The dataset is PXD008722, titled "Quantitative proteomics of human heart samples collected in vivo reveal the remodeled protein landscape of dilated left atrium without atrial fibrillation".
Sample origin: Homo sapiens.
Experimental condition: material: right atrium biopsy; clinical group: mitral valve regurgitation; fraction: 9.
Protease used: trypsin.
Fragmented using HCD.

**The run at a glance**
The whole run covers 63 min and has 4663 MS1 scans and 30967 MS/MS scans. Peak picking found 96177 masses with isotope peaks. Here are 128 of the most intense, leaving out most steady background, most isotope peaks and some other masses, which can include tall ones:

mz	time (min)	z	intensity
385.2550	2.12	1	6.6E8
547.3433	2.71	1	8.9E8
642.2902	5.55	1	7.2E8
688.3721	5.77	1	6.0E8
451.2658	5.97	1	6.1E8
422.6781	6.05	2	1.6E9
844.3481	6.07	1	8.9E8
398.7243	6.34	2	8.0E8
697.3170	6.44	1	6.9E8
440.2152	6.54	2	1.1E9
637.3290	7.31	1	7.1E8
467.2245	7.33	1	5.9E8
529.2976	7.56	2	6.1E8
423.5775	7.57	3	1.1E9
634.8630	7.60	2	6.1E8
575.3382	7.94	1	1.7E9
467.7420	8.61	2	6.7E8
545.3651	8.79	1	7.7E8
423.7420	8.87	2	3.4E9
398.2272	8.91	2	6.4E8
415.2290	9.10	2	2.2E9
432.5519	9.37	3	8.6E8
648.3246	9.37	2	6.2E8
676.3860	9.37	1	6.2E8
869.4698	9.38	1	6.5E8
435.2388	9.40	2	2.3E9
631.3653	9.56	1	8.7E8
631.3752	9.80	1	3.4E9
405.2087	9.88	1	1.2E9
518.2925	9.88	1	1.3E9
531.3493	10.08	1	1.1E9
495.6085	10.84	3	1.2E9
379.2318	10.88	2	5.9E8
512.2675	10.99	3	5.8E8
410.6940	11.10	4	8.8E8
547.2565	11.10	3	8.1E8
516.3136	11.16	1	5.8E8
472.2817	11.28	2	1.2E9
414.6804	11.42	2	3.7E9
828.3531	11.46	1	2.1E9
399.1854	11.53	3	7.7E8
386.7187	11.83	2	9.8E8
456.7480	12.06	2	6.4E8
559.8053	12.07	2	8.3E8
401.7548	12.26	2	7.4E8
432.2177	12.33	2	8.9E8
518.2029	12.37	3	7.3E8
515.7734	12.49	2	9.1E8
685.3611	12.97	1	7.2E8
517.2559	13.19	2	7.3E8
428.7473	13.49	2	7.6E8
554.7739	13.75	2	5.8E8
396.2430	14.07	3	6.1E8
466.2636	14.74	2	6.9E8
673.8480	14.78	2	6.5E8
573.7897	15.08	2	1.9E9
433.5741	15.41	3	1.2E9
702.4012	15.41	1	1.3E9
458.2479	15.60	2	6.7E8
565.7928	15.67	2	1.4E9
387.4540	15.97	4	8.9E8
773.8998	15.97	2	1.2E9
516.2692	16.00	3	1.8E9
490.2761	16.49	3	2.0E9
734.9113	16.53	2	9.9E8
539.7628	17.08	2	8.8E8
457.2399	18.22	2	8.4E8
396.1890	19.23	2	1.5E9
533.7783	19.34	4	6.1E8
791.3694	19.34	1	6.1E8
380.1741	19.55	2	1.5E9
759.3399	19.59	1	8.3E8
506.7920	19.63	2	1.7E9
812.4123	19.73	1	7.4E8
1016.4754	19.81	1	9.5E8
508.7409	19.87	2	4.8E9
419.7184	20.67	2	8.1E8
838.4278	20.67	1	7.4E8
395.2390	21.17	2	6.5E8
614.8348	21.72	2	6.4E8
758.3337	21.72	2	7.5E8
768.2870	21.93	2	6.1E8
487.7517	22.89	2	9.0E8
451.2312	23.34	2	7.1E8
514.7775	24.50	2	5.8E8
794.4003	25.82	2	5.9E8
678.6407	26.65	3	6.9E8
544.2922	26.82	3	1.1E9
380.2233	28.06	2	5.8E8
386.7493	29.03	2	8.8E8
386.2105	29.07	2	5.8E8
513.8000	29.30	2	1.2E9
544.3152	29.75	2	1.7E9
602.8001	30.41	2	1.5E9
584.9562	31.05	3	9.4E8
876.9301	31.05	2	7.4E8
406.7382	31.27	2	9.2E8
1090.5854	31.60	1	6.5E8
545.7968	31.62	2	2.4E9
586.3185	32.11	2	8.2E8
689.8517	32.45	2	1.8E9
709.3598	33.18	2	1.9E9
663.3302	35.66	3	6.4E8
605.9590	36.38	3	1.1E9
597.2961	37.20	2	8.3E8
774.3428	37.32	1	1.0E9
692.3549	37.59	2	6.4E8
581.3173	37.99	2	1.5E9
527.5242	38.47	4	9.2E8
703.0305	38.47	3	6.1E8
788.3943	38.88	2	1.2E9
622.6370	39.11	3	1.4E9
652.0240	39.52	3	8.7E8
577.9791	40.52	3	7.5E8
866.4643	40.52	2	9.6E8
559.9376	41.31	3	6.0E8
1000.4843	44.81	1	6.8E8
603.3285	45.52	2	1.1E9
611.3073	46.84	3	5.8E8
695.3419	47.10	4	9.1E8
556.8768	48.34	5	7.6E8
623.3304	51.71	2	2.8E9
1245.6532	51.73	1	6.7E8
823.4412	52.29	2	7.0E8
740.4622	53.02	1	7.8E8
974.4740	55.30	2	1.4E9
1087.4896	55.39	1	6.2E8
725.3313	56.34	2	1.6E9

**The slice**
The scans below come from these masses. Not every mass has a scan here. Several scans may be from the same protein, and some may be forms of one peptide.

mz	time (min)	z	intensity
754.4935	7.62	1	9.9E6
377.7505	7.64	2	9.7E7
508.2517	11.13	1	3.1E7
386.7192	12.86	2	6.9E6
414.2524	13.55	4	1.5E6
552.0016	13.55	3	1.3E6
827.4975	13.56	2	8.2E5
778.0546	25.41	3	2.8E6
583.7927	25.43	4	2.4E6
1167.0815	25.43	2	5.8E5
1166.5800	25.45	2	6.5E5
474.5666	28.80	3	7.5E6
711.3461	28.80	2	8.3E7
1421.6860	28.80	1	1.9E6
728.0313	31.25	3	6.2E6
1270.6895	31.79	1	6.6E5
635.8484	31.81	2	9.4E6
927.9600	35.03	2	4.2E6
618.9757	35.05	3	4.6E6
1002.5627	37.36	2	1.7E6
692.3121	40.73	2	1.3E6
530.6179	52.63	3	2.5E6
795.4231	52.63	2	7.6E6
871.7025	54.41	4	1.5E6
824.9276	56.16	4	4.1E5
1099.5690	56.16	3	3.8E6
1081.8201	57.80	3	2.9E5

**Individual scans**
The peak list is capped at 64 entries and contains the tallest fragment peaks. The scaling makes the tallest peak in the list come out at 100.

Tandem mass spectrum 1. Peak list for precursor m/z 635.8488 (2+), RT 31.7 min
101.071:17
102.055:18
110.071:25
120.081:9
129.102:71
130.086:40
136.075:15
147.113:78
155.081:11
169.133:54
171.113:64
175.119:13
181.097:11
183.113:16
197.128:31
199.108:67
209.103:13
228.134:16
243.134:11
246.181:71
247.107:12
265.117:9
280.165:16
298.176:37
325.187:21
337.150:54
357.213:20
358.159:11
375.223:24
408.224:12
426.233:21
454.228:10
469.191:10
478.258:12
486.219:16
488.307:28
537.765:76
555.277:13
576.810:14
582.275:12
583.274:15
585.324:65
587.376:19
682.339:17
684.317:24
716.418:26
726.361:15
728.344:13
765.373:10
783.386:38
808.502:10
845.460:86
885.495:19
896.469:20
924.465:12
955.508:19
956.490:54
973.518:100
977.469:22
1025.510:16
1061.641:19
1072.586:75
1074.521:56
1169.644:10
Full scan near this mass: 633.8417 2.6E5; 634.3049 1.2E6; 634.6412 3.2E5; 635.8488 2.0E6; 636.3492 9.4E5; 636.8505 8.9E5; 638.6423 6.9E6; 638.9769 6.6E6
Peak annotations:
101.071 imm(Q)
102.055 imm(E)
129.102 y1-H2O
130.086 y1-NH3
147.113 y1
169.133 PV-CO internal
171.113 a2
181.097 b2-H2O
197.128 PV internal
199.108 b2
228.134 VQ internal
243.134 IE internal
246.181 y2
280.165 b3-H2O
298.176 b3
325.187 PVQ internal
357.213 y3-H2O
358.159 EEV internal
375.223 y3
408.224 b4-H2O
426.233 b4
454.228 PVQE internal
478.258 y8-H2O^2
486.219 VQEE internal
488.307 y4
555.277 b5
576.810 y10-NH3^2
583.274 PVQEE internal
585.324 y10^2
587.376 y5
682.339 PVQEEV internal
684.317 b6
716.418 y6
765.373 b7-H2O
783.386 b7
845.460 y7
896.469 b8
955.508 y8-H2O
956.490 y8-NH3
973.518 y8
1025.510 b9
1072.586 y9
1169.644 y10
Proposed peptide: TPVQEEVIEVK
Probability: 0.99
From: Titin (TTN, Q8WZ42)

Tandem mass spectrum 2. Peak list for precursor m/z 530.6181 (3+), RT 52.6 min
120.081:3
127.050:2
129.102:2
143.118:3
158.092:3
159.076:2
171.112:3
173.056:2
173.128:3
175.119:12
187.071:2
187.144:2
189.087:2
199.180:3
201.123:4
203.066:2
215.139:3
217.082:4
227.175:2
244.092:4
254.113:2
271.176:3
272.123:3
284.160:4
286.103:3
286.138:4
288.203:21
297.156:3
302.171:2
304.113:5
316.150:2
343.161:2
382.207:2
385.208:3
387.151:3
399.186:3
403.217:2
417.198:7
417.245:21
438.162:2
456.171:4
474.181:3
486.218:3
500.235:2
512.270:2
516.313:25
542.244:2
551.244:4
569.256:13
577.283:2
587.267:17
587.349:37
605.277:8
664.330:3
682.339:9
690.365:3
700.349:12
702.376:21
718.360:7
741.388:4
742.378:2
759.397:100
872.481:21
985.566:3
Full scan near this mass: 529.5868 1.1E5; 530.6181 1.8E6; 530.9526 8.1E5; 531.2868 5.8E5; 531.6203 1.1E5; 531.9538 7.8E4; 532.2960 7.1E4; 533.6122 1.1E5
Peak annotations:
143.118 IG-CO internal
158.092 y1-NH3
159.076 DA-CO internal
171.112 IG internal
173.056 GD internal
173.128 a2
175.119 y1
187.071 DA internal
187.144 TL-CO internal
189.087 TS internal
199.180 LI-CO internal
201.123 b2
203.066 SD internal
215.139 TL internal
217.082 DT internal
227.175 LI internal
244.092 GDA internal
271.176 y2-NH3
284.160 STL-H2O internal
286.103 SDT-H2O internal
286.138 IGD internal
288.203 y2
302.171 STL internal
304.113 SDT internal
316.150 b3
343.161 GDAV internal
399.186 b4-H2O
403.217 TSTL internal
417.198 b4
417.245 y3
486.218 b5-H2O
516.313 y4
577.283 a6
587.267 b6-H2O
587.349 y5
605.277 b6
690.365 a7
700.349 b7-H2O
702.376 y6
718.360 b7
741.388 y7-H2O
742.378 y7-NH3
759.397 y7
872.481 y8
985.566 y9
Proposed peptide: LSDTSTLIGDAVELR
Probability: 0.99
From: Titin (TTN, Q8WZ42)

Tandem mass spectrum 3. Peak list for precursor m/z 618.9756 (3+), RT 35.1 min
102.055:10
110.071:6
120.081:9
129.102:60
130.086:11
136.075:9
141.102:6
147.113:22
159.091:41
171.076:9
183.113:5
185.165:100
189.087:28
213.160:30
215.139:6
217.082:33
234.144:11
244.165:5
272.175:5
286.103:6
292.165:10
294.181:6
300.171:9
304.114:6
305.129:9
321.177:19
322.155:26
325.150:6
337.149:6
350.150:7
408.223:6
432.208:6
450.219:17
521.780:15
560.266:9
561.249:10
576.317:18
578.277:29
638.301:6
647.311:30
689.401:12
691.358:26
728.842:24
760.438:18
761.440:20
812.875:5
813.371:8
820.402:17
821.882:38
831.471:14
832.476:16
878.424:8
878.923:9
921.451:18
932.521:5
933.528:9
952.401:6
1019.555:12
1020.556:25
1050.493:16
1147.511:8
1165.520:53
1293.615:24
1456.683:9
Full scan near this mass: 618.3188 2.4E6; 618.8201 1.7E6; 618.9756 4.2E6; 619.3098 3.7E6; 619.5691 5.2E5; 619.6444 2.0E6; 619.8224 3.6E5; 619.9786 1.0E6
Peak annotations:
102.055 imm(E)
129.102 y1-H2O
130.086 y1-NH3
136.075 imm(Y)
147.113 y1
159.091 imm(W)
185.165 a2
189.087 ES-CO internal
213.160 b2
217.082 ES internal
234.144 y2
272.175 LW-CO internal
286.103 ESS-H2O internal
292.165 YK internal
300.171 LW internal
304.114 ESS internal
321.177 y3
322.155 WY-CO internal
350.150 WY internal
432.208 y4-H2O
450.219 y4
560.266 y5-H2O
561.249 y5-NH3
578.277 y5
638.301 y11-H2O^2
647.311 y11^2
691.358 y6
728.842 y12^2
812.875 y13-H2O^2
813.371 y13-NH3^2
820.402 y7
821.882 y13^2
878.424 y14^2
878.923 y14^2 13C
921.451 y8
1050.493 y9
1165.520 y10
1293.615 y11
1456.683 y12
Proposed peptide: VLWYKDETEIQESSK
Probability: 0.99
From: Titin (TTN, Q8WZ42)

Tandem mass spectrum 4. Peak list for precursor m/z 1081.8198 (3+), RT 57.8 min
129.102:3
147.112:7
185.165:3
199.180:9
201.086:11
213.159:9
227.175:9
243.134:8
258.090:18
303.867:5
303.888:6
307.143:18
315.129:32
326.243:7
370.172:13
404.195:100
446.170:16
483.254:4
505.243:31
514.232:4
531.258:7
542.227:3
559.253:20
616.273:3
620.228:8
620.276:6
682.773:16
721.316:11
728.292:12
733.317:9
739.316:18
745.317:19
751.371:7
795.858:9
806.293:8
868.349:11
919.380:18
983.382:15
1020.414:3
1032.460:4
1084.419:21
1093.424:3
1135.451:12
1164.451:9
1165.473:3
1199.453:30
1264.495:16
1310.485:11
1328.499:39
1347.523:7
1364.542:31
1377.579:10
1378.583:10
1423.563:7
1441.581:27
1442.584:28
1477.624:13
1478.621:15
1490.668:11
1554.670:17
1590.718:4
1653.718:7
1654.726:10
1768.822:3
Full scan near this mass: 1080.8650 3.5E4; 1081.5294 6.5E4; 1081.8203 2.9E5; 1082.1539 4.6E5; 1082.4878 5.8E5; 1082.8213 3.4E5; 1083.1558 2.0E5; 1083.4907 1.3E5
Peak annotations:
129.102 y1-H2O
147.112 y1
185.165 LV-CO internal
199.180 LL-CO internal
201.086 b2
213.159 LV internal
227.175 LL internal
243.134 EL internal
258.090 PC(cam) internal
307.143 y2
315.129 b3
326.243 LLV internal
404.195 y3
446.170 b4
505.243 y4
531.258 a5
542.227 b5-NH3
559.253 b5
616.273 b6
620.276 y5
721.316 y6
728.292 b7-NH3
745.317 b7
868.349 y7
919.380 y8-CH4SO
983.382 y8
1084.419 y9
1093.424 b10
1135.451 y10-CH4SO
1199.453 y10
1264.495 y11-CH4SO
1310.485 y11-H2O
1328.499 y11
1347.523 b13-NH3
1364.542 b13
1377.579 y12-CH4SO
1378.583 y12-CH4SO 13C
1423.563 y12-H2O
1441.581 y12
1442.584 y12 13C
1477.624 b14
1478.621 b14 13C
1490.668 y13-CH4SO
1554.670 y13
1590.718 b15
1653.718 y14
1654.726 y14 13C
Proposed peptide: AENMLGESTC(cam)AAELLVLLEDTDM(ox)TDTPC(cam)K
Probability: 0.99
From: Titin (TTN, Q8WZ42)

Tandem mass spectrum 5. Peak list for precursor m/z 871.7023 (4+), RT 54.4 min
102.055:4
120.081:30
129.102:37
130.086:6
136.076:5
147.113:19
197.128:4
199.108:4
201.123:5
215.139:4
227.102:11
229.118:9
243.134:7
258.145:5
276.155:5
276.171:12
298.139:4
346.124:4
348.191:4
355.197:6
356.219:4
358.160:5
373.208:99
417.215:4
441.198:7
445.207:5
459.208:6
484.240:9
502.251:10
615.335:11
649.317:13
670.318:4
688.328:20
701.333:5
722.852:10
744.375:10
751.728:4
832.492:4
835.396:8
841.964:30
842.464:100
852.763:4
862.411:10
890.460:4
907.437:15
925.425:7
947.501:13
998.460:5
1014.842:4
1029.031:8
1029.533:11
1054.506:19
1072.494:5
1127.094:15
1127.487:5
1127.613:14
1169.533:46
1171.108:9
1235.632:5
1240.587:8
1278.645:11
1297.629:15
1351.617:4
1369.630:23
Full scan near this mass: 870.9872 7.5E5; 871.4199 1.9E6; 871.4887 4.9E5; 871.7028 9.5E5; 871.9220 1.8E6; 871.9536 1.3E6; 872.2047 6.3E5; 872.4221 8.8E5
Peak annotations:
102.055 imm(E)
120.081 imm(F)
129.102 y1-H2O
130.086 y1-NH3
136.076 imm(Y)
147.113 y1
201.123 a2
229.118 b2
358.160 b3
441.198 b4-H2O
459.208 b4
701.333 b6
751.728 y20^3
832.492 y8
852.763 y23^3
890.460 y24^3
947.501 y17^2
1029.031 y18^2
1029.533 y18^2 13C
1127.094 y20^2
1278.645 y23^2
Proposed peptide: IN(deam)ETLELLSESPVYPTKFDSEKEGTGPIFIK with an M+1 precursor
Probability: 0.80
From: Titin (TTN, Q8WZ42), if the peptide is right

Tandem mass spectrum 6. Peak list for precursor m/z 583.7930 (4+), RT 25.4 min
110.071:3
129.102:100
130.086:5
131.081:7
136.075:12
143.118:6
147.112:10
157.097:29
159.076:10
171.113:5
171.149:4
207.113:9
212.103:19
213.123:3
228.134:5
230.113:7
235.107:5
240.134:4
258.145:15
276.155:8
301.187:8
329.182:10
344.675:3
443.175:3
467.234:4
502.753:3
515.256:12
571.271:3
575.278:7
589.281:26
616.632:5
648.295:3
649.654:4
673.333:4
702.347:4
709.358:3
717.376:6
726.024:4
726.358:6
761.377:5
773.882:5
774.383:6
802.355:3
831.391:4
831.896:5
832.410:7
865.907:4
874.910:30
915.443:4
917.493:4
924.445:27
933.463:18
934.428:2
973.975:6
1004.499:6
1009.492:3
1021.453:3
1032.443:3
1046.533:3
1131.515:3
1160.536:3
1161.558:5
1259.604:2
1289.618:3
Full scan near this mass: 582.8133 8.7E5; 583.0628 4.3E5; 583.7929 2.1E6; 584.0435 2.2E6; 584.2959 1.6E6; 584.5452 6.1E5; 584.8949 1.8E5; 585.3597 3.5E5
Peak annotations:
129.102 a2
130.086 y1-NH3
131.081 AS-CO internal
143.118 VA-CO internal
147.112 y1
157.097 b2
159.076 AS internal
171.113 VA internal
212.103 ASA-H2O internal
228.134 b3
230.113 ASA internal
258.145 y2-H2O
276.155 y2
329.182 VASA internal
443.175 PSEE internal
515.256 y9-NH3^2
571.271 y5-H2O
589.281 y5
616.632 y16^3
649.654 y17^3
673.333 y18^3
702.347 y19^3
709.358 y12^2
717.376 y6
726.024 y20^3
726.358 y20^3 13C
773.882 y13^2
774.383 y13^2 13C
831.391 y14^2
831.896 y14^2 13C
865.907 y15-H2O^2
874.910 y15^2
915.443 b10
917.493 y8
924.445 y16^2
973.975 y17^2
1009.492 y18^2
1046.533 y9
1161.558 y10
1289.618 y11
Proposed peptide: GVASAVVSDEKQDESLKPSEEK
Probability: 0.99
From: Titin (TTN, Q8WZ42)

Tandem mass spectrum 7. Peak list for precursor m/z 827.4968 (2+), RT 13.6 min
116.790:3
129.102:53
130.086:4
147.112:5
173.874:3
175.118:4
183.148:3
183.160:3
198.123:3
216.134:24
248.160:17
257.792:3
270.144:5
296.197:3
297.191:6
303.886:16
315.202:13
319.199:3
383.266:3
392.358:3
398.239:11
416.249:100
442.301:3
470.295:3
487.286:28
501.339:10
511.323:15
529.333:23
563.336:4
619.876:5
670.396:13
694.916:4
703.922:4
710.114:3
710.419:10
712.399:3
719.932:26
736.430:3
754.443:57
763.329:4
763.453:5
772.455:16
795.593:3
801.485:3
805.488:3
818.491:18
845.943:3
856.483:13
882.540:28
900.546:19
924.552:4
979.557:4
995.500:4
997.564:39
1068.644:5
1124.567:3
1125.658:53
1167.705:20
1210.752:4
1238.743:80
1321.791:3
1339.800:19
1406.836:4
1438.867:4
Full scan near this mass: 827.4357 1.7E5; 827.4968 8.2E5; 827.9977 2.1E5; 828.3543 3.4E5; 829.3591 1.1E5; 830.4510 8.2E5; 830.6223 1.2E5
Peak annotations:
129.102 y1-H2O
130.086 y1-NH3
147.112 y1
198.123 b2-H2O
216.134 b2
248.160 y2
270.144 PAT internal
297.191 b3-H2O
315.202 b3
319.199 y3
398.239 b4-H2O
416.249 b4
442.301 KVTI internal
487.286 y5
501.339 a5
511.323 b5-H2O
529.333 b5
563.336 y11^2
619.876 b12^2
670.396 y13^2
694.916 b14-H2O^2
703.922 b14^2
719.932 y14^2
736.430 y8-H2O
754.443 y8
772.455 b7
818.491 parent-H2O^2
882.540 y9
900.546 b8
979.557 y10-H2O
997.564 y10
1068.644 b10
1125.658 y11
1167.705 b11
1210.752 a12
1238.743 b12
1321.791 y13-H2O
1339.800 y13
1406.836 b14
1438.867 y14
Proposed peptide: SKVTIKDKPAVAPATK
Probability: 0.99
From: Titin (TTN, Q8WZ42)

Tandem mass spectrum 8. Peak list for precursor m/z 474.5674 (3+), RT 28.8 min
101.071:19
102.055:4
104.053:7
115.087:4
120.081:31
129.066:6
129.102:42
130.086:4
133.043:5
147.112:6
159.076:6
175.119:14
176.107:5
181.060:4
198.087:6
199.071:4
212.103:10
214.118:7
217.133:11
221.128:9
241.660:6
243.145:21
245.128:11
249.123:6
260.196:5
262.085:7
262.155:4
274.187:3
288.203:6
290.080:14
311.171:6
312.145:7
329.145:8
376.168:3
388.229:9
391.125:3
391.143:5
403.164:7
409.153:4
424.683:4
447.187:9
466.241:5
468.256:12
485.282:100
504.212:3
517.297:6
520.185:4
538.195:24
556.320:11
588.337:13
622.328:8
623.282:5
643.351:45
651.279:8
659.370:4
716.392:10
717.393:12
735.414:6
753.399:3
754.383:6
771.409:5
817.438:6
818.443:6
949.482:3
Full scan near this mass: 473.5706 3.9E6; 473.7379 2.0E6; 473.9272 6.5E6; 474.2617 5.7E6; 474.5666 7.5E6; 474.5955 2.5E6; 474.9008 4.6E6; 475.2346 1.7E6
Peak annotations:
101.071 imm(Q)
102.055 imm(E)
120.081 imm(F)
133.043 imm(C(cam))
159.076 SA internal
175.119 y1
212.103 PN internal
214.118 NV internal
221.128 a2
243.145 y4^2
249.123 b2
262.085 TC(cam) internal
274.187 y2
290.080 C(cam)E internal
311.171 PNV internal
388.229 y3
391.125 TC(cam)E internal
391.143 b3-H2O
403.164 C(cam)EI internal
409.153 b3
468.256 y4-NH3
485.282 y4
504.212 TC(cam)EI internal
520.185 b4-H2O
538.195 b4
556.320 y5
623.282 a5
643.351 y6
651.279 b5
753.399 y7-H2O
754.383 y7-NH3
771.409 y7
Proposed peptide: FTC(cam)EIQSAPNVR
Probability: 0.99
From: Titin (TTN, Q8WZ42)

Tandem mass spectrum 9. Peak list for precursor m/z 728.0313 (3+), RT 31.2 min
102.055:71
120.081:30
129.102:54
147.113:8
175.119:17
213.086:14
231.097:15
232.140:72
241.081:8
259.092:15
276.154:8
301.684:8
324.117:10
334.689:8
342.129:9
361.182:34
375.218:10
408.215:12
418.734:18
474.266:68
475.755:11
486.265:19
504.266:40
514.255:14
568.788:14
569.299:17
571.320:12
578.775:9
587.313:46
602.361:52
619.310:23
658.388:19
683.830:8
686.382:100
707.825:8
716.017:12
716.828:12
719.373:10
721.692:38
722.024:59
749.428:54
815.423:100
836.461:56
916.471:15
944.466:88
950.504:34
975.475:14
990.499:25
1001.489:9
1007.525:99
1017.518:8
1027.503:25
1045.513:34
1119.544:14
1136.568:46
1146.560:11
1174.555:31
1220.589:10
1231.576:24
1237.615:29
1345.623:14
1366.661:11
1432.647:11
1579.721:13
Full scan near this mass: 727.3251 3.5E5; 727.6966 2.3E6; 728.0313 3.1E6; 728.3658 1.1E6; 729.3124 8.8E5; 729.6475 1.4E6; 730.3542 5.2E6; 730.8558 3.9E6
Peak annotations:
102.055 imm(E)
120.081 imm(F)
175.119 y1
213.086 ET-H2O internal
231.097 ET internal
232.140 y2
241.081 EE-H2O internal
259.092 EE internal
301.684 y5^2
334.689 b6-H2O^2
361.182 y3
375.218 y6^2
408.215 b7^2
418.734 y7^2
474.266 y4
475.755 y8^2
486.265 b4
504.266 y9^2
514.255 b9-H2O^2
568.788 y10^2
569.299 b5-H2O
578.775 b10-H2O^2
587.313 b5
602.361 y5
619.310 y11^2
658.388 a6
683.830 y12^2
686.382 b6
707.825 b13-H2O^2
716.828 b13^2
721.692 parent-H2O^3
722.024 parent-NH3^3
749.428 y6
815.423 b7
836.461 y7
916.471 a8
944.466 b8
950.504 y8
975.475 b17^2
990.499 y9-NH3
1007.525 y9
1017.518 a9
1027.503 b9-H2O
1045.513 b9
1119.544 y10-NH3
1136.568 y10
1146.560 a10
1174.555 b10
1220.589 y11-NH3
1231.576 b11
1237.615 y11
1345.623 b12
1366.661 y12
1432.647 b13
1579.721 b14
Proposed peptide: RLSETVEETEGNSFKLEGR with an M+1 precursor
Probability: 0.99
From: Titin (TTN, Q8WZ42)

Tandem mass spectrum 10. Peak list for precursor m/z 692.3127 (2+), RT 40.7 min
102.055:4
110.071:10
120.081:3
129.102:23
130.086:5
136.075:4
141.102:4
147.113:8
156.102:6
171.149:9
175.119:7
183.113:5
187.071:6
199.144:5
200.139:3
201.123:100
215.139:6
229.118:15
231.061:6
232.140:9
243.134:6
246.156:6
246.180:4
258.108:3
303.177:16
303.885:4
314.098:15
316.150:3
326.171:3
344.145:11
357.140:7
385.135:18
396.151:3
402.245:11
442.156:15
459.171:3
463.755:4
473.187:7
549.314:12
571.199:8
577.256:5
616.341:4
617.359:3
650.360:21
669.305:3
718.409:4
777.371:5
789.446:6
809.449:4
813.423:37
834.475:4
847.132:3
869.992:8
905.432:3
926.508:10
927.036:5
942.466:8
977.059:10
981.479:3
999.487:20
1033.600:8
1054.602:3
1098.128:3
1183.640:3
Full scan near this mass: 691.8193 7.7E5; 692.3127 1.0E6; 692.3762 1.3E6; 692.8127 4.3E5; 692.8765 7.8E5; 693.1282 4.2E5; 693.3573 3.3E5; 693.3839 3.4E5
Peak annotations:
102.055 imm(E)
120.081 imm(F)
136.075 imm(Y)
175.119 y1
232.140 y2
258.108 AGE internal
303.177 y3
314.098 b3
357.140 a4
385.135 b4
402.245 y4
442.156 b5
549.314 y5
571.199 b6
650.360 y6
813.423 y7
942.466 y8
981.479 y9-H2O
999.487 y9
Proposed peptide: (pyro)-QSDAGEYTFVAGR
Probability: 0.99
From: Titin (TTN, Q8WZ42)

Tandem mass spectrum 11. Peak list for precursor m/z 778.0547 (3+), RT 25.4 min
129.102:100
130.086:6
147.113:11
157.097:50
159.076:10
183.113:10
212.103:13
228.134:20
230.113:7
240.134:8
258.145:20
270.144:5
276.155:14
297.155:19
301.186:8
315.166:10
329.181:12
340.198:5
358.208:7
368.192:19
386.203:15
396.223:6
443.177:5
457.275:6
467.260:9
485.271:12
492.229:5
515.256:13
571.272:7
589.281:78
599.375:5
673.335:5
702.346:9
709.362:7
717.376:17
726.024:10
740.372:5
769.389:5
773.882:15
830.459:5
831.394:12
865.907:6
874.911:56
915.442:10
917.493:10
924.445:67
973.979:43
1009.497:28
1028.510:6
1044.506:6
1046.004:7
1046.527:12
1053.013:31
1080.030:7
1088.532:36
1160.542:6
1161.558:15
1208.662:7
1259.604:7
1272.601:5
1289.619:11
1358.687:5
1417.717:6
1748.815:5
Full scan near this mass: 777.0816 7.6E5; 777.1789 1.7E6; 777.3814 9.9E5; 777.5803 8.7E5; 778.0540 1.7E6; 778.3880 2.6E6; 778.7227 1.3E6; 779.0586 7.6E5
Same neutral mass as scan 6, at another charge and at about the same time. The peaks in common include that scan's y13^2, y14^2, y15^2, y16^2, y17^2, y18^2, y19^3 and y20^3.
Peak annotations:
129.102 a2
130.086 y1-NH3
147.113 y1
157.097 b2
159.076 AS internal
212.103 ASA-H2O internal
228.134 b3
230.113 ASA internal
258.145 y2-H2O
276.155 y2
297.155 b4-H2O
315.166 b4
329.181 VASA internal
358.208 a5
368.192 b5-H2O
386.203 b5
443.177 PSEE internal
457.275 a6
467.260 b6-H2O
485.271 b6
492.229 y4
515.256 y9-NH3^2
571.272 y5-H2O
589.281 y5
702.346 y19^3
709.362 y12^2
717.376 y6
726.024 y20^3
773.882 y13^2
830.459 y7
831.394 y14^2
865.907 y15-H2O^2
874.911 y15^2
915.442 b10
917.493 y8
924.445 y16^2
973.979 y17^2
1009.497 y18^2
1044.506 y19-NH3^2
1046.527 y9
1053.013 y19^2
1088.532 y20^2
1161.558 y10
1272.601 y11-NH3
1289.619 y11
1417.717 y12
1748.815 y15
Proposed peptide: GVASAVVSDEKQDESLKPSEEK
Probability: 0.99
From: Titin (TTN, Q8WZ42)

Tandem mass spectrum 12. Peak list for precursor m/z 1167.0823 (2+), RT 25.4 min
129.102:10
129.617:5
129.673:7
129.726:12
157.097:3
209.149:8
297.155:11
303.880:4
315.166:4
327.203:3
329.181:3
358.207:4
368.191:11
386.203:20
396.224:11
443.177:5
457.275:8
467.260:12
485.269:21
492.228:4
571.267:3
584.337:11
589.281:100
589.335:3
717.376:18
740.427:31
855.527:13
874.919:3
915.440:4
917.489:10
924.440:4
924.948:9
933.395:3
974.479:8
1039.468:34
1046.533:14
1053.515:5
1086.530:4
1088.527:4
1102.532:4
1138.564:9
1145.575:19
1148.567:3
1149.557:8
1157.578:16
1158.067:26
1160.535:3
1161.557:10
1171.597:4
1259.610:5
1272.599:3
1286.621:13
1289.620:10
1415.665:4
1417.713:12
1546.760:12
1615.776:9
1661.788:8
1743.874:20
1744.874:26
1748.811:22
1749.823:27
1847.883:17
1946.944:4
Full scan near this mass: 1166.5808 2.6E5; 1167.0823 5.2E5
Peak annotations:
129.102 a2
157.097 b2
297.155 b4-H2O
315.166 b4
329.181 VASA internal
358.207 a5
368.191 b5-H2O
386.203 b5
443.177 PSEE internal
457.275 a6
467.260 b6-H2O
485.269 b6
492.228 y4
571.267 y5-H2O
584.337 b7
589.281 y5
717.376 y6
874.919 y15^2
915.440 b10
917.489 y8
924.440 y16^2
924.948 y16^2 13C
1046.533 y9
1088.527 y20^2
1157.578 parent-H2O^2
1158.067 parent-NH3^2
1161.557 y10
1171.597 b12
1272.599 y11-NH3
1286.621 b13
1289.620 y11
1415.665 b14
1417.713 y12
1546.760 y13
1615.776 b16
1661.788 y14
1743.874 b17
1744.874 b17 13C
1748.811 y15
1749.823 y15 13C
1847.883 y16
1946.944 y17
Proposed peptide: GVASAVVSDEKQDESLKPSEEK with an M+1 precursor
Probability: 0.99
From: Titin (TTN, Q8WZ42)

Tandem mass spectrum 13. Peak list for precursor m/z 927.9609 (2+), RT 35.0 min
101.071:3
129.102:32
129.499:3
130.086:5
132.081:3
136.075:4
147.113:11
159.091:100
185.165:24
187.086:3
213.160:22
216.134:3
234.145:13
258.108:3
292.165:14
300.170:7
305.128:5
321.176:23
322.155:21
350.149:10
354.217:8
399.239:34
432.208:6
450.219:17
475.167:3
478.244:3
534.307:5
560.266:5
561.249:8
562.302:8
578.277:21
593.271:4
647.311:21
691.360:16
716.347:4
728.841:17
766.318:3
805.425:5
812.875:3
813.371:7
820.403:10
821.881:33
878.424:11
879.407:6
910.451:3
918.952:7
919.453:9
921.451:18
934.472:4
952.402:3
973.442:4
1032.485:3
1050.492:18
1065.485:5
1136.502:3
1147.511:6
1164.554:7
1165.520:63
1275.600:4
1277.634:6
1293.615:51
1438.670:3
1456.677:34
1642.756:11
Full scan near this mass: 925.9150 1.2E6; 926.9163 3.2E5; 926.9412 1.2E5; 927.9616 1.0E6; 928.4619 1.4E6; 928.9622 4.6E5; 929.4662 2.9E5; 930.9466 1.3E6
Same neutral mass as scan 3, at another charge and at about the same time. Shared peaks include that scan's y9, y10, y11, y11^2, y12, y12^2, y13^2 and y14^2.
Peak annotations:
101.071 imm(Q)
129.102 y1-H2O
130.086 y1-NH3
136.075 imm(Y)
147.113 y1
159.091 imm(W)
185.165 a2
213.160 b2
216.134 y2-H2O
234.145 y2
258.108 QE internal
292.165 YK internal
300.170 LW internal
321.176 y3
322.155 WY-CO internal
350.149 WY internal
399.239 b3
432.208 y4-H2O
450.219 y4
475.167 DETE internal
478.244 WYK internal
534.307 a4
560.266 y5-H2O
561.249 y5-NH3
562.302 b4
578.277 y5
593.271 WYKD internal
647.311 y11^2
691.360 y6
728.841 y12^2
805.425 b6
812.875 y13-H2O^2
813.371 y13-NH3^2
820.403 y7
821.881 y13^2
878.424 y14^2
918.952 parent-H2O^2
919.453 parent-NH3^2
921.451 y8
934.472 b7
1032.485 y9-H2O
1050.492 y9
1164.554 b9
1165.520 y10
1275.600 y11-H2O
1277.634 b10
1293.615 y11
1438.670 y12-H2O
1456.677 y12
1642.756 y13
Proposed peptide: VLWYKDETEIQESSK
Probability: 0.99
From: Titin (TTN, Q8WZ42)

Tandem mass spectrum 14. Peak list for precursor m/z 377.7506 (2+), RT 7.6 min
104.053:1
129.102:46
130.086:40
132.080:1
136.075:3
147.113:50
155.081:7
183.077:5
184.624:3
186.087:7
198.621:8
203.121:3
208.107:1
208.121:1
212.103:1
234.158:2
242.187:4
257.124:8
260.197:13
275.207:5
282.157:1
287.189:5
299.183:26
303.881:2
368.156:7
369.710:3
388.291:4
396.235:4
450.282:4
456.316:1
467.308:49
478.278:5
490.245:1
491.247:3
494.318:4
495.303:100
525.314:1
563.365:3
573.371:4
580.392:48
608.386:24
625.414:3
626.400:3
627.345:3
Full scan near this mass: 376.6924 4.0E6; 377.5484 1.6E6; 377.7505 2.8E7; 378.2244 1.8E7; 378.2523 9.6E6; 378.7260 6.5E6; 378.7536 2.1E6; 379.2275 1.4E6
Peak annotations:
129.102 y1-H2O
130.086 y1-NH3
147.113 y1
198.621 b4^2
242.187 y2-H2O
260.197 y2
282.157 b3-NH3
299.183 b3
396.235 b4
456.316 y4
467.308 a5
478.278 b5-NH3
495.303 b5
580.392 a6
608.386 b6
Proposed peptide: RAAPVIK
Probability: 0.95
From: Titin (TTN, Q8WZ42)

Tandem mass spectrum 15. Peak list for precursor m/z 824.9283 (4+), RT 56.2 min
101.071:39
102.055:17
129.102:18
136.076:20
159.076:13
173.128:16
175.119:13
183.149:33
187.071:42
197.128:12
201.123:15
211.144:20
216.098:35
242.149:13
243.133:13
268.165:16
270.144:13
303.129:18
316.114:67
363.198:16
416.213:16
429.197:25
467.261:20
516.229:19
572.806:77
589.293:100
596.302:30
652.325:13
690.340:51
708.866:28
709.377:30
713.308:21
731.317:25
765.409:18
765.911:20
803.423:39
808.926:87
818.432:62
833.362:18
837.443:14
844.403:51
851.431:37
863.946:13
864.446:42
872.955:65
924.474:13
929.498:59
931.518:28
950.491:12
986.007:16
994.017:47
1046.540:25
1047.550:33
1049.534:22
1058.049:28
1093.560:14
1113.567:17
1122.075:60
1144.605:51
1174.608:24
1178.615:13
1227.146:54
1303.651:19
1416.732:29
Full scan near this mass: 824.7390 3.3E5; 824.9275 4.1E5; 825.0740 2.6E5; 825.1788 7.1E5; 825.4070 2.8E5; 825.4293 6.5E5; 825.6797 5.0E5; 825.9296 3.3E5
Peak annotations:
101.071 imm(Q)
102.055 imm(E)
159.076 a2
173.128 LS-CO internal
175.119 y1
183.149 LP-CO internal
187.071 b2
201.123 LS internal
211.144 LP internal
216.098 SQ internal
242.149 QL internal
243.133 EL internal
268.165 PLG internal
303.129 SSQ internal
316.114 b3
363.198 y3
416.213 LSSQ internal
429.197 b4
467.261 PLGAQ internal
516.229 b5
589.293 y5
596.302 PLGAQE internal
652.325 y11^2
690.340 y6
708.866 y12^2
713.308 b7-H2O
731.317 b7
765.409 y13^2
765.911 y13^2 13C
803.423 y7
808.926 y14^2
818.432 y22^3
844.403 b8
863.946 y15-H2O^2
864.446 y15-NH3^2
872.955 y15^2
929.498 y16^2
931.518 y8
994.017 y17^2
1046.540 y9
1049.534 y18-NH3^2
1058.049 y18^2
1093.560 y19^2
1113.567 y20-NH3^2
1122.075 y20^2
1174.608 y10
1178.615 y21^2
1227.146 y22^2
1303.651 y11
1416.732 y12
Proposed peptide: AN(deam)ELSSQLPLGAQELQSILEQDKLTPESTR
Probability: 0.95
From: Titin (TTN, Q8WZ42)

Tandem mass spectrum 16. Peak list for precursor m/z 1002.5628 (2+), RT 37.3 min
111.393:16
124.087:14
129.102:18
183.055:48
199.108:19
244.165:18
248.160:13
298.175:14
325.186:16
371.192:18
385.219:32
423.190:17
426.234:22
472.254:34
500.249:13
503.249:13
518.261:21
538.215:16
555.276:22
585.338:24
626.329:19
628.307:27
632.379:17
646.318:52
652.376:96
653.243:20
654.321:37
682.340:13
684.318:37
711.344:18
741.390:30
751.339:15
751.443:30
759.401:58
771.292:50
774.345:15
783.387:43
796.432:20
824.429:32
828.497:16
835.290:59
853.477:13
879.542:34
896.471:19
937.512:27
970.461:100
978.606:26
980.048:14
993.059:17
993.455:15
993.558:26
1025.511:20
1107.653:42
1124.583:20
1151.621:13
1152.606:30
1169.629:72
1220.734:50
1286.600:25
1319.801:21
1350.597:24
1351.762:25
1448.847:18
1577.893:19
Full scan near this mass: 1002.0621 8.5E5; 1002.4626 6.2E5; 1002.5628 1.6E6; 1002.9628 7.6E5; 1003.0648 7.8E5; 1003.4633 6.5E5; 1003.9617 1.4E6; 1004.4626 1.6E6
Peak annotations:
129.102 y1-H2O
199.108 b2
248.160 y2
298.175 b3
325.186 PVQ internal
385.219 y3
426.234 b4
555.276 b5
652.376 y6
682.340 PVQEEV internal
684.318 b6
751.443 y7
783.387 b7
853.477 y15^2
879.542 y8
896.471 b8
978.606 y9
993.059 parent-H2O^2
993.558 parent-H2O^2 13C
1025.511 b9
1107.653 y10
1124.583 b10
1220.734 y11
1319.801 y12
1448.847 y13
1577.893 y14
Proposed peptide: TPVQEEVIEVKVPAVHTK with an M+1 precursor
Probability: 0.99
From: Titin (TTN, Q8WZ42)

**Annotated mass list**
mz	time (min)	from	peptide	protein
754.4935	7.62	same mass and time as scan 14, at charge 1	RAAPVIK	TTN
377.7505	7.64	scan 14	RAAPVIK	TTN
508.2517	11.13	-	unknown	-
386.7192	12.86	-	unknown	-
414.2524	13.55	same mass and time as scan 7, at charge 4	SKVTIKDKPAVAPATK	TTN
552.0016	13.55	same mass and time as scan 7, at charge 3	SKVTIKDKPAVAPATK	TTN
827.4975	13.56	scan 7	SKVTIKDKPAVAPATK	TTN
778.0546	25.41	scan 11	GVASAVVSDEKQDESLKPSEEK	TTN
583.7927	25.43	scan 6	GVASAVVSDEKQDESLKPSEEK	TTN
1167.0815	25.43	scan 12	GVASAVVSDEKQDESLKPSEEK with an M+1 precursor	TTN
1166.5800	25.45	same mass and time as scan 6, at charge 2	GVASAVVSDEKQDESLKPSEEK	TTN
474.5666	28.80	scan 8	FTC(cam)EIQSAPNVR	TTN
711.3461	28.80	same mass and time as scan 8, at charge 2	FTC(cam)EIQSAPNVR	TTN
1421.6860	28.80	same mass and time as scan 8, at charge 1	FTC(cam)EIQSAPNVR	TTN
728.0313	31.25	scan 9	RLSETVEETEGNSFKLEGR with an M+1 precursor	TTN
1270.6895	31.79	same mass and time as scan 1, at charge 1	TPVQEEVIEVK	TTN
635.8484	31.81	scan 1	TPVQEEVIEVK	TTN
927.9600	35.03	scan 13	VLWYKDETEIQESSK	TTN
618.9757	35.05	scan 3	VLWYKDETEIQESSK	TTN
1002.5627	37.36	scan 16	TPVQEEVIEVKVPAVHTK with an M+1 precursor	TTN
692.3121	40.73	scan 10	(pyro)-QSDAGEYTFVAGR	TTN
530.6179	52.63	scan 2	LSDTSTLIGDAVELR	TTN
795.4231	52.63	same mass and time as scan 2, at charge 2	LSDTSTLIGDAVELR	TTN
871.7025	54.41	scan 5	IN(deam)ETLELLSESPVYPTKFDSEKEGTGPIFIK with an M+1 precursor (uncertain)	TTN, if the peptide is right
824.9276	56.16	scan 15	AN(deam)ELSSQLPLGAQELQSILEQDKLTPESTR	TTN
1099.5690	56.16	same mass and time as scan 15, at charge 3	AN(deam)ELSSQLPLGAQELQSILEQDKLTPESTR	TTN
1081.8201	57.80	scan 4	AENMLGESTC(cam)AAELLVLLEDTDM(ox)TDTPC(cam)K	TTN

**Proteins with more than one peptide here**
- Scans 1, 2, 3, 4, 6, 7, 8, 9, 10, 11, 12, 13, 14, 15 and 16: 12 peptides of Titin (TTN, Q8WZ42). These scans cover residues 3212-3224, 3696-3724, 3783-3812, 4238-4259, 4380-4386, 4402-4413, 7484-7498, 8264-8278, 9181-9199, 9358-9373 and 10148-10165 of its 34350 residues. Scan 5 may belong here too.